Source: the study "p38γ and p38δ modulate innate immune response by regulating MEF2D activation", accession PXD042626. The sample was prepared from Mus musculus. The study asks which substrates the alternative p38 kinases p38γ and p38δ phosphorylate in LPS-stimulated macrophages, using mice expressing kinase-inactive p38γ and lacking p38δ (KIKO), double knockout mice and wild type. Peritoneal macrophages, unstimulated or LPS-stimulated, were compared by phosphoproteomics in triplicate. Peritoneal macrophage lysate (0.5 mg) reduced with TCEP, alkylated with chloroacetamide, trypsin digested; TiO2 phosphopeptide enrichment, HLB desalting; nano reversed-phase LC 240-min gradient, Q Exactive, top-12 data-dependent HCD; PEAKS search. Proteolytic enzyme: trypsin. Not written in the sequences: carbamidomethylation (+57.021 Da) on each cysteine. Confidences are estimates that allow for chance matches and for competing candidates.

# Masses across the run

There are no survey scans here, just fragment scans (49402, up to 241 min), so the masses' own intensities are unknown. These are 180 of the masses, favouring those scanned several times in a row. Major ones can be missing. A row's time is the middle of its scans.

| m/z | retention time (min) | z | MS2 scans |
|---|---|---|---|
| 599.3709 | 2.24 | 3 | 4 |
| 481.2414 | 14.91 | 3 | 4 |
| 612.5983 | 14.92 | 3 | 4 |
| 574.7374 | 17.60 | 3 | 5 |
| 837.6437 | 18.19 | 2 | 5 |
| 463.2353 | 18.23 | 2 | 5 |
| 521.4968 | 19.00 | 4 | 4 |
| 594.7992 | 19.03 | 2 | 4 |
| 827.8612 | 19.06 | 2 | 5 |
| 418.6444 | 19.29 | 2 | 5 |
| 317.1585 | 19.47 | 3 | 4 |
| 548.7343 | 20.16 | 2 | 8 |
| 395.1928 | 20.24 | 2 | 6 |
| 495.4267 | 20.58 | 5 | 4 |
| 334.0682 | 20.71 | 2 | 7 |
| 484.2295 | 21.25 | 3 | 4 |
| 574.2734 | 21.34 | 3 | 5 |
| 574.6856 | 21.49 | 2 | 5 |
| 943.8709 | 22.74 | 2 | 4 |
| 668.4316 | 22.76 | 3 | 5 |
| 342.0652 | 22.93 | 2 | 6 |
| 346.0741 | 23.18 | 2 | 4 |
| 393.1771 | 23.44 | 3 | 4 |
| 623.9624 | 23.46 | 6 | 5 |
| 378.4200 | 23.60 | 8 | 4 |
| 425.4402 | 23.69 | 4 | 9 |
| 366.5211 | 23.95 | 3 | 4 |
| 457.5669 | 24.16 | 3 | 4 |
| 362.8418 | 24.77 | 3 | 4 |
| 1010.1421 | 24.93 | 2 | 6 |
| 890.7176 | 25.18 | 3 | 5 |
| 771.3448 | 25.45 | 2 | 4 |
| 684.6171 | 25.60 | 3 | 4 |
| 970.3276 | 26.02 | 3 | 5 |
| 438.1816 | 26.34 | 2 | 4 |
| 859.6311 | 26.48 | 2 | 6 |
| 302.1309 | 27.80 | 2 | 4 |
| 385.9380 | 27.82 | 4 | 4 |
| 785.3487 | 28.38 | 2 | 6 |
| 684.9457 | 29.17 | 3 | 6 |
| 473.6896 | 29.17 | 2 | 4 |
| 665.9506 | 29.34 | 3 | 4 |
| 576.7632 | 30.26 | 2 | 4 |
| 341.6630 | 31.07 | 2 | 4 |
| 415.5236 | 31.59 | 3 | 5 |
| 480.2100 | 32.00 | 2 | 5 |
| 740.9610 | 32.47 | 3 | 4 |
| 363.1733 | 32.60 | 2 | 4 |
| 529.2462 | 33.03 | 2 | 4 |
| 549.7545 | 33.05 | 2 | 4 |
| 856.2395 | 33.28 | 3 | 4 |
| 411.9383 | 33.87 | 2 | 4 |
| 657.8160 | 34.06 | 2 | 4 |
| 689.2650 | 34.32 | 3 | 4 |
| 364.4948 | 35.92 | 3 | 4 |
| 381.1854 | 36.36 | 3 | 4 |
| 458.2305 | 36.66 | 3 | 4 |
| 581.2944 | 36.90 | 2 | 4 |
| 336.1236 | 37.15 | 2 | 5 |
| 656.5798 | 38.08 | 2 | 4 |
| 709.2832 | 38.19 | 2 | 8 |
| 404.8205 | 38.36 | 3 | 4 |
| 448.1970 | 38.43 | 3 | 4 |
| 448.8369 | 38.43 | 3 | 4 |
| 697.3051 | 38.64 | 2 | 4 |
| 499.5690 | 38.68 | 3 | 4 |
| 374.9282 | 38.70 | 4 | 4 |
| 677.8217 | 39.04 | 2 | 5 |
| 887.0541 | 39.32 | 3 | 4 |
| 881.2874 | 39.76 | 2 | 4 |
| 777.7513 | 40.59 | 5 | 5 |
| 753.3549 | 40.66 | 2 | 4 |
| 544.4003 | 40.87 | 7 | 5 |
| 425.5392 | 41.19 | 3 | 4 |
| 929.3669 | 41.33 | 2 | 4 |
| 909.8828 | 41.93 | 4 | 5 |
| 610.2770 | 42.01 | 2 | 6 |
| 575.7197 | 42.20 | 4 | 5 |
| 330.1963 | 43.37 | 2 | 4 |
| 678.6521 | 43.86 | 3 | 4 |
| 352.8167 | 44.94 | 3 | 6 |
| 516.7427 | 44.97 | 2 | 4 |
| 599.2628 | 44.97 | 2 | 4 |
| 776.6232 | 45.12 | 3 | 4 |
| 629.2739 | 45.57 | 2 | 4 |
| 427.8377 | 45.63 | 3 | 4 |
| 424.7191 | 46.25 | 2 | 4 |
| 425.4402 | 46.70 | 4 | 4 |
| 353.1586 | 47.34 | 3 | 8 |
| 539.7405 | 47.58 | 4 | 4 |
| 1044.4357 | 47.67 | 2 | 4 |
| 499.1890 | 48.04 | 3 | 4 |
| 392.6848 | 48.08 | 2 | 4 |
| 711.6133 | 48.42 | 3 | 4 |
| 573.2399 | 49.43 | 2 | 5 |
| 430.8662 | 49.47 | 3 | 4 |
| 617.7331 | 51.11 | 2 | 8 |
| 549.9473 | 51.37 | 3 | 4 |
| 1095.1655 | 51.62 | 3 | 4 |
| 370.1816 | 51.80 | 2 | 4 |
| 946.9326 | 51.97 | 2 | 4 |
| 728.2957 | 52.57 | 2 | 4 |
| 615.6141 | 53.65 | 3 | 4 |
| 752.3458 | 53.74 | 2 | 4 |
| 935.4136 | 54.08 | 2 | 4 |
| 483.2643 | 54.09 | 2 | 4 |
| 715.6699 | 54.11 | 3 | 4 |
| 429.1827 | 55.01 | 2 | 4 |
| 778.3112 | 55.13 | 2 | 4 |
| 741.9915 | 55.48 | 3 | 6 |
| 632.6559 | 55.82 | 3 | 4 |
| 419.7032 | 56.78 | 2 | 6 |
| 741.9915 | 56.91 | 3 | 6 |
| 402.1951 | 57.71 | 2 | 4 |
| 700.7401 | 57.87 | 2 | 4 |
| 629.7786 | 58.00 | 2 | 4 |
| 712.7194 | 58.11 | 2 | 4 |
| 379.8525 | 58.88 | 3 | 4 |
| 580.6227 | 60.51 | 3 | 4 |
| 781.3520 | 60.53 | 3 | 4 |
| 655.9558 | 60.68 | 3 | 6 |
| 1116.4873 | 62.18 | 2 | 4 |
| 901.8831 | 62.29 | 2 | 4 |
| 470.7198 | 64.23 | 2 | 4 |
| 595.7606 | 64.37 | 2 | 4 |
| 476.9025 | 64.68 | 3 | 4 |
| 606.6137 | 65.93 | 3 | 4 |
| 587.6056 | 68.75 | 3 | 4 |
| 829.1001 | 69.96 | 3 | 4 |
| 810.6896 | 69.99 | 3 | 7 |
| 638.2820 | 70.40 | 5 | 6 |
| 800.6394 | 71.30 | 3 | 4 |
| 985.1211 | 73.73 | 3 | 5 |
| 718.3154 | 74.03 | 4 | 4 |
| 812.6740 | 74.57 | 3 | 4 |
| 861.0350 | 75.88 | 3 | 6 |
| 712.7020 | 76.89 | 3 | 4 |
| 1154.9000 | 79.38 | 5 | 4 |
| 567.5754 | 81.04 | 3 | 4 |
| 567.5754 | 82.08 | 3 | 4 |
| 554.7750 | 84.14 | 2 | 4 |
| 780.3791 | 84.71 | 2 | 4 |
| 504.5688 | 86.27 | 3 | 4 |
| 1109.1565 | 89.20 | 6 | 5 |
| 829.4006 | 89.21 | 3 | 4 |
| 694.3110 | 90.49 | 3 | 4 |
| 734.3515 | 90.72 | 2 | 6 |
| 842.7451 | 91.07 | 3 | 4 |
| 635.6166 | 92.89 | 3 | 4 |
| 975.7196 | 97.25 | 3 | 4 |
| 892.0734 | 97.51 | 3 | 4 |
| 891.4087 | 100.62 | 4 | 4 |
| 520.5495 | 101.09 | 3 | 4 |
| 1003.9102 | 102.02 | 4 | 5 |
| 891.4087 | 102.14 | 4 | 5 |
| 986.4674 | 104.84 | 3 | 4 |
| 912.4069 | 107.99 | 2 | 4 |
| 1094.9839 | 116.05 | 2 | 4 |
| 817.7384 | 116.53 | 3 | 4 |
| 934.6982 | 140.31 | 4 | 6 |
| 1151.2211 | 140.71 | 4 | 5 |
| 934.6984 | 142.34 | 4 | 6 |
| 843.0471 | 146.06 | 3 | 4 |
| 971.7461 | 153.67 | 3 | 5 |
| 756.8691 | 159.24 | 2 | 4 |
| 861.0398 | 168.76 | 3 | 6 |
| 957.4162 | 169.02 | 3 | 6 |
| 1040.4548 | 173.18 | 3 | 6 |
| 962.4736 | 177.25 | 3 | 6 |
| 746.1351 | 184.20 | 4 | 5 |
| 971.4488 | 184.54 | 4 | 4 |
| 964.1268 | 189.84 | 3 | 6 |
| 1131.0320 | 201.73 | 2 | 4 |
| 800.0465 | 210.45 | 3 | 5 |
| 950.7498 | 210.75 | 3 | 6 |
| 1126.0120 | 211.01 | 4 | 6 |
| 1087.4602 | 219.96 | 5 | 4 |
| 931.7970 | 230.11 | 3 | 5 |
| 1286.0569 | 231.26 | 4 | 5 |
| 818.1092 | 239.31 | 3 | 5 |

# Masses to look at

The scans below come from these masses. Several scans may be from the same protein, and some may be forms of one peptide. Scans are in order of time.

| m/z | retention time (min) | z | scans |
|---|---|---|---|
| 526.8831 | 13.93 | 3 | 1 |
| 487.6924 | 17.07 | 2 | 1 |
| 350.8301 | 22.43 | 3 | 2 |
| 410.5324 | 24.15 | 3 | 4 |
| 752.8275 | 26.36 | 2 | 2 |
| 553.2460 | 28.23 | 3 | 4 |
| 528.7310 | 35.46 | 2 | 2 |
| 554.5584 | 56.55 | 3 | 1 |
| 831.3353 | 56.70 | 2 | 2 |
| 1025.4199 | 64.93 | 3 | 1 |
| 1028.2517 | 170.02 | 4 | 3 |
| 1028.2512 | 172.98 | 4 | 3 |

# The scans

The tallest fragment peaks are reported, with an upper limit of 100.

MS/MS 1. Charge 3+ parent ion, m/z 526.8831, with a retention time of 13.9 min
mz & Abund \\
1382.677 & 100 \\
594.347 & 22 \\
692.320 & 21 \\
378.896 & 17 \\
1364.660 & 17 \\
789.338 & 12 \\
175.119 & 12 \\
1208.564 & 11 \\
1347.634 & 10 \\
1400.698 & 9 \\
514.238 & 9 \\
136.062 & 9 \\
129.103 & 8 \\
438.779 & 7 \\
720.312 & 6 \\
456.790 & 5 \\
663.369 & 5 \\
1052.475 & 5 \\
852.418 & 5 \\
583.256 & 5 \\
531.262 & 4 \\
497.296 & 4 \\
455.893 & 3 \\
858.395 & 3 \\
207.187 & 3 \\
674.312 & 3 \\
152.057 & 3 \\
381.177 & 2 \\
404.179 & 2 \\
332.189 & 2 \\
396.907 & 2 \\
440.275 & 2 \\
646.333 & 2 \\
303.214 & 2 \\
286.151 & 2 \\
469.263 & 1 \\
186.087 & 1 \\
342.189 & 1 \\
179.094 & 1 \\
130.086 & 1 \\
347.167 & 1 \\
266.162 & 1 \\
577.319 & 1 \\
Annotation: 175.119 [y1 +R]; 303.214 [y2 +K]; 440.275 [y3 +H]; 497.296 [y4 +G]; 594.347 [y5 +P]; 381.177 [y6++ +S(ph)]; 186.087 [b2 +GQ]; 342.189 [b3 +R]; 514.238 [b5 +GD]; 577.319 [y5-NH3]; 663.369 [y6-H3PO4]; 332.189 [y6-H3PO4++]; 583.256 [b6-H3PO4]; 720.312 [b7-H3PO4]
Top hit: GQRGDS(ph)HS(ph)PGHKR, 99%

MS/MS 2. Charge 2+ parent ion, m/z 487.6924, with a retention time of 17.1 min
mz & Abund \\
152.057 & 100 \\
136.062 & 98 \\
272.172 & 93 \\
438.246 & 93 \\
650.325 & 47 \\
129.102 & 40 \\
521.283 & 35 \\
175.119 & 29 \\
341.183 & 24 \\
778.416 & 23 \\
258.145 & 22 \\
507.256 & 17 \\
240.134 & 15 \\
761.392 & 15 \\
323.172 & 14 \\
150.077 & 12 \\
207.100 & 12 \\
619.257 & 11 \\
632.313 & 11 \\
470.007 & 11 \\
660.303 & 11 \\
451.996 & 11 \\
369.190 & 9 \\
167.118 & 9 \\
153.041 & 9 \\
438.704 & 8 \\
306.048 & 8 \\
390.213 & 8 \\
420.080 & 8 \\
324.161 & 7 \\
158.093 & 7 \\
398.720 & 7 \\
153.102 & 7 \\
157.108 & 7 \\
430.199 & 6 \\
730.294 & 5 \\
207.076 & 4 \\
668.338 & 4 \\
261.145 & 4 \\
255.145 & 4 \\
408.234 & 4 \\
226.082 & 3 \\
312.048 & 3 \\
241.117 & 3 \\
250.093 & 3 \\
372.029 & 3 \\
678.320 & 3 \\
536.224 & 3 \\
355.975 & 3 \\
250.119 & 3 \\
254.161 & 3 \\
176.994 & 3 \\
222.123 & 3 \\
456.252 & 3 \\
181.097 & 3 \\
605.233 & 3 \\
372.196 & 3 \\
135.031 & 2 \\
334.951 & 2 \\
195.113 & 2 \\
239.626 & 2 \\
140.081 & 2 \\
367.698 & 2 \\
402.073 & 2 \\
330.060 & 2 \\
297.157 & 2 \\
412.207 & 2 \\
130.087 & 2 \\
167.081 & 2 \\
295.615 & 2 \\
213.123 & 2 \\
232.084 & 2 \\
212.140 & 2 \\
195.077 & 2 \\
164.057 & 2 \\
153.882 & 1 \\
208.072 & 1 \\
Annotation: 175.119 [y1 +R]; 272.172 [y2 +P]; 536.224 [y4 +PS(ph)]; 258.145 [b2 +KE]; 157.108 [y1-H2O]; 158.093 [y1-NH3]; 254.161 [y2-H2O]; 255.145 [y2-NH3]; 438.246 [y4-H3PO4]; 619.257 [y5-H3PO4]; 240.134 [b2-H2O]; 241.117 [b2-NH3]; 341.183 [b3-H3PO4]; 605.233 [b5-H3PO4]; 438.704 [parent-H3PO4++]
Top hit: KET(ph)PS(ph)PR, 98%

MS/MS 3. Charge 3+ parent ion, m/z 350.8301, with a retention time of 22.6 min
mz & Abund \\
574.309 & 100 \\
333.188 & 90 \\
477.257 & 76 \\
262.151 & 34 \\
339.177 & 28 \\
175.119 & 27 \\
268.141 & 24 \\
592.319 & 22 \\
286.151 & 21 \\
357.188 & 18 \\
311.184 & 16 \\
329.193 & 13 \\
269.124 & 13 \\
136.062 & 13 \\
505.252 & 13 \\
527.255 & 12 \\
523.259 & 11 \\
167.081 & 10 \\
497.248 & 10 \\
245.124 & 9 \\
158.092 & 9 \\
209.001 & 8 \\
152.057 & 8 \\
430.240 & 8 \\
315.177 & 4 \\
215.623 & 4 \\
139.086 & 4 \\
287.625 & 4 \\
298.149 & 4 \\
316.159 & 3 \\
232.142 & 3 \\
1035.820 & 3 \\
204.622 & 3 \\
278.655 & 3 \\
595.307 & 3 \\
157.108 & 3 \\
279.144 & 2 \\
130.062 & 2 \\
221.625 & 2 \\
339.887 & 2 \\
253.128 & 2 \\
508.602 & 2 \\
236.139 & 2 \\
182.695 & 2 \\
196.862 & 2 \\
Annotation: 175.119 [y1 +R]; 262.151 [y2 +S]; 333.188 [y3 +A]; 430.240 [y4 +P]; 215.623 [y4++]; 286.151 [b2 +ER]; 357.188 [b3 +A]; 157.108 [y1-H2O]; 158.092 [y1-NH3]; 245.124 [y2-NH3]; 315.177 [y3-H2O]; 316.159 [y3-NH3]; 268.141 [b2-H2O]; 269.124 [b2-NH3]; 339.177 [b3-H2O]; 523.259 [b5-H3PO4]; 329.193 [a3]
Top hit: ERAPS(ph)PASR, 99%

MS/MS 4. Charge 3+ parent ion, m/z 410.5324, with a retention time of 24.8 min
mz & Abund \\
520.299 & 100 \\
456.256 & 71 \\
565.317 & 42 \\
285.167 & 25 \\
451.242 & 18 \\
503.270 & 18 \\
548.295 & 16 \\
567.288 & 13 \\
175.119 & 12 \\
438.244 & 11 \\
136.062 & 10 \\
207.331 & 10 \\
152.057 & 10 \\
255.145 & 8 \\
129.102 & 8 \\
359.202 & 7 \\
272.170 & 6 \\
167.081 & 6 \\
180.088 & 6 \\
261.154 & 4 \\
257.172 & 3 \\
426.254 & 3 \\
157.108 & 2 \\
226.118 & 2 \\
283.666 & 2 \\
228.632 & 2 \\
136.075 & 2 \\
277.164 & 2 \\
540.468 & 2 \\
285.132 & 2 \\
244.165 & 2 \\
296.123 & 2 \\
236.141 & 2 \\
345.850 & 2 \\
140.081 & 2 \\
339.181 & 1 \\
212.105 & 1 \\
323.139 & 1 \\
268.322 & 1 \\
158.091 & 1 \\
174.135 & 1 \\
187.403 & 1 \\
Annotation: 175.119 [y1 +R]; 272.170 [y2 +P]; 359.202 [y3 +S]; 456.256 [y4 +P]; 228.632 [y4++]; 285.167 [b2 +RQ]; 157.108 [y1-H2O]; 158.091 [y1-NH3]; 255.145 [y2-NH3]; 438.244 [y4-H2O]; 567.288 [y5-NH3]; 451.242 [b4-H3PO4]; 548.295 [b5-H3PO4]; 257.172 [a2]; 226.118 [QP internal]
Top hit: RQPS(ph)PQPSPR, 99%

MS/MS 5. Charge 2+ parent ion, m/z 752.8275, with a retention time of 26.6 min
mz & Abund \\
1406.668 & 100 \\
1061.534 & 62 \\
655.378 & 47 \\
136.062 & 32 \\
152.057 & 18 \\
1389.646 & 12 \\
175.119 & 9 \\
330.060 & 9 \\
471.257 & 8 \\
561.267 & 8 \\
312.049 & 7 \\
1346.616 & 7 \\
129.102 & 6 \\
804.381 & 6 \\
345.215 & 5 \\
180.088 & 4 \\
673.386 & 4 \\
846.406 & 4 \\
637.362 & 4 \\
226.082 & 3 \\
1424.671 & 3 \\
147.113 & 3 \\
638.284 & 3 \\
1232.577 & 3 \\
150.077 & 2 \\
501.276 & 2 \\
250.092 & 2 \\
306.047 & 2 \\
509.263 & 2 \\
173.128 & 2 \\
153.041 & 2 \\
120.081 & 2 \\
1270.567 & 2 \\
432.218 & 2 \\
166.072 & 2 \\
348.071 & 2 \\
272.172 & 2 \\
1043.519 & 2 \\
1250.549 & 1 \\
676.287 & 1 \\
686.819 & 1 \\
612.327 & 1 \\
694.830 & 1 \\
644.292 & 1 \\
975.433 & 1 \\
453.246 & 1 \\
Annotation: 175.119 [y1 +R]; 432.218 [y3 +QE]; 561.267 [y4 +E]; 676.287 [y5 +D]; 804.381 [y6 +K]; 1061.534 [y8 +TR]; 1043.519 [y8-H2O]; 846.406 [b7-H3PO4]; 501.276 [DTRK internal]; 120.081 [imm(F)]
Top hit: FT(ph)DTRKDEQER, 95%; alternatively FTDT(ph)RKDEQER, 5%
Localization is not certain.

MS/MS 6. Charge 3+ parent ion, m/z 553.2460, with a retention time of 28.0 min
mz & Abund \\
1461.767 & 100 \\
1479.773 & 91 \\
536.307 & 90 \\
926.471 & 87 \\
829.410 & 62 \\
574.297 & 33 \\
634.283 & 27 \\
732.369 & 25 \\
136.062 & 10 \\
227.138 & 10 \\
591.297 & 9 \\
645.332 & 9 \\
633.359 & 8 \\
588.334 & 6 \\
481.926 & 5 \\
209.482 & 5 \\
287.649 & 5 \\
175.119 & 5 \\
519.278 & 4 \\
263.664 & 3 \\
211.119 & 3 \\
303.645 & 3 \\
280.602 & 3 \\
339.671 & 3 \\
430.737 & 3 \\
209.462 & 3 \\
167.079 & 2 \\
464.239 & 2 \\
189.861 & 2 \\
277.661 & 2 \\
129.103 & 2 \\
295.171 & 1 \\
Annotation: 175.119 [y1 +R]; 574.297 [y5]; 287.649 [y5++]; 645.332 [y6 +A]; 732.369 [y7 +S]; 829.410 [y8 +P]; 926.471 [y9 +P]; 211.119 [b2-NH3]; 227.138 [b4-H3PO4++]; 634.283 [b5-H3PO4]
Top hit: ARS(ph)RT(ph)PPSAPSQSR, 99%

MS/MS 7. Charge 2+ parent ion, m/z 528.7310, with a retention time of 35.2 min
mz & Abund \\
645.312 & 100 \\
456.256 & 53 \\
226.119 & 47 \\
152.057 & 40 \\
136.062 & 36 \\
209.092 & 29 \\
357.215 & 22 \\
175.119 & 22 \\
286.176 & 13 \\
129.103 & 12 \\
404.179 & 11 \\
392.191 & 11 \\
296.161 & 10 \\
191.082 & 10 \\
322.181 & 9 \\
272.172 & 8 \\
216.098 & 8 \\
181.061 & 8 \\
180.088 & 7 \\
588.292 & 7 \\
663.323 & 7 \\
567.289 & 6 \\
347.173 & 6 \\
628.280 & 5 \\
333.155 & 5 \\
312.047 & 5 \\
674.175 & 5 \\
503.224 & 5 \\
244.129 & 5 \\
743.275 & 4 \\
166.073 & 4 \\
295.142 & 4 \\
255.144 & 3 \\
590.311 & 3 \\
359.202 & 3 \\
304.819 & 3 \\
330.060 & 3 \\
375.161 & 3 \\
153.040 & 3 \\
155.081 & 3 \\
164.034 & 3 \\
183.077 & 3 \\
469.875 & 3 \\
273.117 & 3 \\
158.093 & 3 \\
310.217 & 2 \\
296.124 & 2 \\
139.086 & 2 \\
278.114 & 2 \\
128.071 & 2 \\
Compared with scan 4, the neutral mass is about 173.13 Da lighter. Shared peaks include scan 4's y1, y2, y3 and y4.
Annotation: 175.119 [y1 +R]; 272.172 [y2 +P]; 359.202 [y3 +S]; 456.256 [y4 +P]; 209.092 [b2 +(pyro)-QP]; 158.093 [y1-NH3]; 255.144 [y2-NH3]; 567.289 [y5-NH3]; 191.082 [b2-H2O]; 278.114 [b3-H3PO4]; 375.161 [b4-H3PO4]; 503.224 [b5-H3PO4]
Top hit: (pyro)-QPS(ph)PQPSPR, 99%

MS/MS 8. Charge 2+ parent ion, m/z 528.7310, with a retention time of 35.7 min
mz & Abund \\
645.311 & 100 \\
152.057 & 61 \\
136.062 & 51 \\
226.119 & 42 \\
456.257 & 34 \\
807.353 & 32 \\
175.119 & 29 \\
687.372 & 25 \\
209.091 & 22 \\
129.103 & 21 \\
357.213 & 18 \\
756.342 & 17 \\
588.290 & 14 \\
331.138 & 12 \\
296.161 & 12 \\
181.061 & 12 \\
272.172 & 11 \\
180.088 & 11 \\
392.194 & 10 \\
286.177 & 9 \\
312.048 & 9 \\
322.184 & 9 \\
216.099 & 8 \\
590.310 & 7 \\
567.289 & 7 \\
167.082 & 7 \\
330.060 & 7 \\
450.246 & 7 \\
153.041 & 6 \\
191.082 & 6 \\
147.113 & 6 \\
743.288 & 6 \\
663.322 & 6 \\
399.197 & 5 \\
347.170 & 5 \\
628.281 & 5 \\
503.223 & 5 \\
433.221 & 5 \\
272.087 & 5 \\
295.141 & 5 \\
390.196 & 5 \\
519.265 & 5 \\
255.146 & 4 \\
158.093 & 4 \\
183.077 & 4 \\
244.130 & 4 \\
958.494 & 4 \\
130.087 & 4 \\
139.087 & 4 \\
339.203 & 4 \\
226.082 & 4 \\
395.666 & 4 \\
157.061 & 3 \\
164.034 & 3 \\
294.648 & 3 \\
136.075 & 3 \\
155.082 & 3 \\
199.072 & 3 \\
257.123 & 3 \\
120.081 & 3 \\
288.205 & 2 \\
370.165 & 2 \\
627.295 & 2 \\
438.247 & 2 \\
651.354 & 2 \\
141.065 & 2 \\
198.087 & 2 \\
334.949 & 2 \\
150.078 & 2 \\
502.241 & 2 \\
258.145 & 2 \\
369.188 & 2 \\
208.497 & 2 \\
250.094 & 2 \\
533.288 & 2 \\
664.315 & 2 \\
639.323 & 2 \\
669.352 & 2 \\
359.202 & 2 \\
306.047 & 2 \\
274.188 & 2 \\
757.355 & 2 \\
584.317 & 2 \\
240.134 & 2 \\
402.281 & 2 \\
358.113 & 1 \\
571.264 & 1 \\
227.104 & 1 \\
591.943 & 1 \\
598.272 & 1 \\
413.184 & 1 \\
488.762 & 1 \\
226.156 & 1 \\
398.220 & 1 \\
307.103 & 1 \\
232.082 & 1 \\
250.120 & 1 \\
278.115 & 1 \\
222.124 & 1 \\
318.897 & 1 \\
The same precursor as scan 7 and at about the same time. Shared peaks include scan 7's b2, y1, y2, y3 and y4.
Annotation: 175.119 [y1 +R]; 272.172 [y2 +P]; 359.202 [y3 +S]; 456.257 [y4 +P]; 584.317 [y5 +Q]; 209.091 [b2 +(pyro)-QP]; 158.093 [y1-NH3]; 255.146 [y2-NH3]; 438.247 [y4-H2O]; 567.289 [y5-NH3]; 191.082 [b2-H2O]; 278.115 [b3-H3PO4]; 503.223 [b5-H3PO4]
Top hit: (pyro)-QPS(ph)PQPSPR, 99%

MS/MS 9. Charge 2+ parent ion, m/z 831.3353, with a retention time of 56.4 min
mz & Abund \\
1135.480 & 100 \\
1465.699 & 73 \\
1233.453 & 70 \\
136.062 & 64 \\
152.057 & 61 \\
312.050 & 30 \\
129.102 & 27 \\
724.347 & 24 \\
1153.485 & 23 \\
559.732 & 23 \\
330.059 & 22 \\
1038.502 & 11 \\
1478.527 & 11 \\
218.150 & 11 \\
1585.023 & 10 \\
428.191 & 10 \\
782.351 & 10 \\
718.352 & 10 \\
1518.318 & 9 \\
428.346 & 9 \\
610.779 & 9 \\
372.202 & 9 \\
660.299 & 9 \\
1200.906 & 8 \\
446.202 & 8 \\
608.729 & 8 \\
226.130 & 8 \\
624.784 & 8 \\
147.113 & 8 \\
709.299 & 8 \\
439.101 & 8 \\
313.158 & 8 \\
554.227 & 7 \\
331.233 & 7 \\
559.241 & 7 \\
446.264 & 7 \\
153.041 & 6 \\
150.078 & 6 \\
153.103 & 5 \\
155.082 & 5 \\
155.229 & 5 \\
Annotation: 147.113 [y1 +K]; 218.150 [y2 +A]; 331.233 [y3 +L]; 446.264 [y4 +D]; 608.729 [y10++]; 446.202 [b4]; 129.102 [y1-H2O]; 226.130 [b2-H2O]; 313.158 [b3-H2O]; 428.191 [b4-H2O]; 1233.453 [b11-H3PO4]; 709.299 [b13-H3PO4++]; 782.351 [parent-H3PO4++]
Top hit: RSSDGS(ph)LS(ph)HEDLAK, 60%; alternatively RSS(ph)DGSLS(ph)HEDLAK, 10%; alternatively RS(ph)SDGSLS(ph)HEDLAK, 10%
Localization is not certain.

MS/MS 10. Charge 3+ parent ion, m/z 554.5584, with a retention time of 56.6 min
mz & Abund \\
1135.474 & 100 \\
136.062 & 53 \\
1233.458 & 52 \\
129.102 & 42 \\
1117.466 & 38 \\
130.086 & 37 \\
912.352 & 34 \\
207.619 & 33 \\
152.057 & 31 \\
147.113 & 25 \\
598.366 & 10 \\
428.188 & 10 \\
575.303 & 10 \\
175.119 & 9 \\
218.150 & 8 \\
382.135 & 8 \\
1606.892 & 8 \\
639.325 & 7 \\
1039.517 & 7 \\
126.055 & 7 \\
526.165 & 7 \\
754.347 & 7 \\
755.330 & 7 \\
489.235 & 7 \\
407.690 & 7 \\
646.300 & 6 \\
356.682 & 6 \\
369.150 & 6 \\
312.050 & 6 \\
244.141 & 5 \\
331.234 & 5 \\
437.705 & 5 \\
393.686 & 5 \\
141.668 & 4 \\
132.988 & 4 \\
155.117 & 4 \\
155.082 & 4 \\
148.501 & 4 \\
Annotation: 147.113 [y1 +K]; 218.150 [y2 +A]; 331.234 [y3 +L]; 575.303 [y5 +ED]; 356.682 [y6++ +H]; 244.141 [b2 +RS]; 526.165 [b4 +S(ph)D]; 129.102 [y1-H2O]; 130.086 [y1-NH3]; 428.188 [b4-H3PO4]; 1233.458 [b11-H3PO4]; 382.135 [HED internal]
Top hit: RSS(ph)DGSLS(ph)HEDLAK, 45%; alternatively RSS(ph)DGS(ph)LSHEDLAK, 30%; alternatively RS(ph)SDGSLS(ph)HEDLAK, 10%; alternatively RS(ph)SDGS(ph)LSHEDLAK, 10%
Localization is not certain.

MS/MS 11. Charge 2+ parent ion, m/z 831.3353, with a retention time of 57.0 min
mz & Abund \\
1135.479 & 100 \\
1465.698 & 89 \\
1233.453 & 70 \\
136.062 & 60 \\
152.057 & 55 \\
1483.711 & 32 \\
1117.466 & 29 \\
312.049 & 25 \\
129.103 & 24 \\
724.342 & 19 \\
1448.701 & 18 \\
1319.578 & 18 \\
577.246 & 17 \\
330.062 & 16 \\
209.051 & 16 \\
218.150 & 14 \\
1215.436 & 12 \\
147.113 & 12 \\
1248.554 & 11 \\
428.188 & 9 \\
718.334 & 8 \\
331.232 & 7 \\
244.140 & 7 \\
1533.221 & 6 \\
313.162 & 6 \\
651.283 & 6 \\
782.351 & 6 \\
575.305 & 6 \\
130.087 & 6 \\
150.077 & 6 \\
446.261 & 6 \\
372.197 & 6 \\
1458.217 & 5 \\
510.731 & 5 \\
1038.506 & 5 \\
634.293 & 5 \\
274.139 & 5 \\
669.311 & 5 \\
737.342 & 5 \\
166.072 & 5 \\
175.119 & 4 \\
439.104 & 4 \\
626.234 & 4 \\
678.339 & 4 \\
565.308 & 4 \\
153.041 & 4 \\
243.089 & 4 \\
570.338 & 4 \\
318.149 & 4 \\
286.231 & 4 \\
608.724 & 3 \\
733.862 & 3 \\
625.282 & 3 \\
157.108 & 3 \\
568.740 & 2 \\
Annotation: 147.113 [y1 +K]; 218.150 [y2 +A]; 331.232 [y3 +L]; 446.261 [y4 +D]; 575.305 [y5 +E]; 244.140 [b2 +RS]; 129.103 [y1-H2O]; 130.087 [y1-NH3]; 313.162 [b3-H3PO4]; 428.188 [b4-H3PO4]; 1233.453 [b11-H3PO4]; 782.351 [parent-H3PO4++]
Top hit: RSS(ph)DGSLS(ph)HEDLAK, 70%; alternatively RSS(ph)DGS(ph)LSHEDLAK, 25%
Localization is not certain.

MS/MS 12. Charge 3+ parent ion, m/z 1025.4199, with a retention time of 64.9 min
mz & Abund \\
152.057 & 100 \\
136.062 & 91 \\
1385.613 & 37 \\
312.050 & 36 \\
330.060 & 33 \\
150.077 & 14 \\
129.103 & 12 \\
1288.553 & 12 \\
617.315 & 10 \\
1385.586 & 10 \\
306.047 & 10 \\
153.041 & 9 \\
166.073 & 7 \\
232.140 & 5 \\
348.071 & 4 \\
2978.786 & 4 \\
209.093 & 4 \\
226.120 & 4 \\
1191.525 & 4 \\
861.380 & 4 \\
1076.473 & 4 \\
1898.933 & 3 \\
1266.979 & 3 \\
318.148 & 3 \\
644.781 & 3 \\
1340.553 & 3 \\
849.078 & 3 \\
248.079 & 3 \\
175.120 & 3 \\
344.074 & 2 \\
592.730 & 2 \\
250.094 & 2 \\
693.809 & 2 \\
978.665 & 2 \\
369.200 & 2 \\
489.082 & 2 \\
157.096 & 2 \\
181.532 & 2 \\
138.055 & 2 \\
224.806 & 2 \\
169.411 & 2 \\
Annotation: 175.120 [y1 +R]; 232.140 [y2 +G]; 369.200 [y3 +H]; 617.315 [y5 +TF]; 861.380 [y7 +ED]; 1076.473 [y9 +SQ]; 1288.553 [y11 +PD]; 644.781 [y11++]; 1385.613 [y12 +P]; 226.120 [b2-NH3]
Top hit: NKGTSDSSSGNVSEGDS(ph)PPDSQEDTFHGR, 40%; alternatively NKGTS(ph)DSSSGNVSEGDSPPDSQEDTFHGR, 10%; alternatively NKGTSDSSSGNVS(ph)EGDSPPDSQEDTFHGR, 10%; alternatively NKGTSDS(ph)SSGNVSEGDSPPDSQEDTFHGR, 10%
Localization is not certain.

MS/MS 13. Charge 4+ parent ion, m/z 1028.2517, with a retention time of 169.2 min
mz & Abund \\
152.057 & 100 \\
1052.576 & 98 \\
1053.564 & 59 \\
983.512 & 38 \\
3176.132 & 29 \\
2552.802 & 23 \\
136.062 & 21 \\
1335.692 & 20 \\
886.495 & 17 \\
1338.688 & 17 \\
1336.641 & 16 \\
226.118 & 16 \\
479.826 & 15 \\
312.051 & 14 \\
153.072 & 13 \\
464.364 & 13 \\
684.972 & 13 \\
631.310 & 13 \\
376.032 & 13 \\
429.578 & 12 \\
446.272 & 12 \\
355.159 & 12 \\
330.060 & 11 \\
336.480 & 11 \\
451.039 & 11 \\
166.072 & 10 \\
Annotation: 446.272 [y4]; 886.495 [y8]; 1335.692 [b13]; 983.512 [b19++]; 1052.576 [y10-H3PO4]; 1338.688 [y14-H3PO4]; 226.118 [GAP internal]; 355.159 [EPQ internal]; 631.310 [PLGYAE internal]
Top hit: GVHKEGSLGDELLPLGYAEPEPQEGASAGAPS(ph)PTLELASR, 60%

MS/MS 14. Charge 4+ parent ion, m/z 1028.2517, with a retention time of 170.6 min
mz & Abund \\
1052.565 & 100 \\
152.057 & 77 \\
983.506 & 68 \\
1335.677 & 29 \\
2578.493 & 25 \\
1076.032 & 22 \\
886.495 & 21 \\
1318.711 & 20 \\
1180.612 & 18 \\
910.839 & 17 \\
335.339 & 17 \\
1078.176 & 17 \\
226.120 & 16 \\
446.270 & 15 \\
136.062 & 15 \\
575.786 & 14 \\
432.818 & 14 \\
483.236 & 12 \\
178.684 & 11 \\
Annotation: 446.270 [y4]; 886.495 [y8]; 575.786 [y10++ +PS(ph)]; 1335.677 [b13]; 983.506 [b19++]; 1052.565 [y10-H3PO4]; 1180.612 [y12-H3PO4]; 226.120 [PQ internal]
Top hit: GVHKEGSLGDELLPLGYAEPEPQEGASAGAPS(ph)PTLELASR, 60%

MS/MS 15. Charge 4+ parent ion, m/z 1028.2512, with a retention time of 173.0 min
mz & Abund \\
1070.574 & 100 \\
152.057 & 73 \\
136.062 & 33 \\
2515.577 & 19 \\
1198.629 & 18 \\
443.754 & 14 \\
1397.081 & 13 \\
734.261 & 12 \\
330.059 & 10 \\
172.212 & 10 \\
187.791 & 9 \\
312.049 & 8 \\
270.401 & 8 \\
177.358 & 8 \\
Annotation: 443.754 [y8++]; 1070.574 [y10 +PS]; 1198.629 [y12 +GA]
Top hit: GVHKEGS(ph)LGDELLPLGYAEPEPQEGASAGAPSPTLELASR, 30%; alternatively GVHKEGSLGDELLPLGY(ph)AEPEPQEGASAGAPSPTLELASR, 20%; alternatively GVHKEGSLGDELLPLGYAEPEPQEGAS(ph)AGAPSPTLELASR, 10%
Localization is not certain.

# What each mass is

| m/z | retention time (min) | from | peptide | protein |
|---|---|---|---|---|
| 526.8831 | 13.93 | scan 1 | GQRGDS(ph)HS(ph)PGHKR | Srrm2 |
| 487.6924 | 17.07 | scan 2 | KET(ph)PS(ph)PR | Srrm2 |
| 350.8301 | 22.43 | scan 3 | ERAPS(ph)PASR | Srrm2 |
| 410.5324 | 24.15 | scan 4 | RQPS(ph)PQPSPR | Srrm2 |
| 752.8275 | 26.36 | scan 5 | FT(ph)DTRKDEQER (site uncertain) | Eef2 |
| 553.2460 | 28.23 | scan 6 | ARS(ph)RT(ph)PPSAPSQSR | Srrm2 |
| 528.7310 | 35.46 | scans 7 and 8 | (pyro)-QPS(ph)PQPSPR | Srrm2 |
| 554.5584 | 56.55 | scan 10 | RSS(ph)DGSLS(ph)HEDLAK (site uncertain) | Ppfia1 |
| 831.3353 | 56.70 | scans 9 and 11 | RSS(ph)DGSLS(ph)HEDLAK (site uncertain) | Ppfia1 |
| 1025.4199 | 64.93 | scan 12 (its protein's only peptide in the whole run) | NKGTSDSSSGNVSEGDS(ph)PPDSQEDTFHGR (only a guess) | Phf10, if the peptide is right (rests on one peptide) |
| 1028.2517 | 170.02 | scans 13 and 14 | GVHKEGSLGDELLPLGYAEPEPQEGASAGAPS(ph)PTLELASR (uncertain) | Kctd12, if the peptide is right |
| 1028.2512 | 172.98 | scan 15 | GVHKEGS(ph)LGDELLPLGYAEPEPQEGASAGAPSPTLELASR (only a guess) | Kctd12, if the peptide is right |

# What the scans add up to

- Scans 1, 2, 3, 4, 6, 7 and 8: 6 peptides of Serine/arginine repetitive matrix protein 2 (Srrm2, Q8BTI8). These scans cover residues 2358-2371, 2377-2385, 2653-2662 and 2674-2693 of its 2703 residues.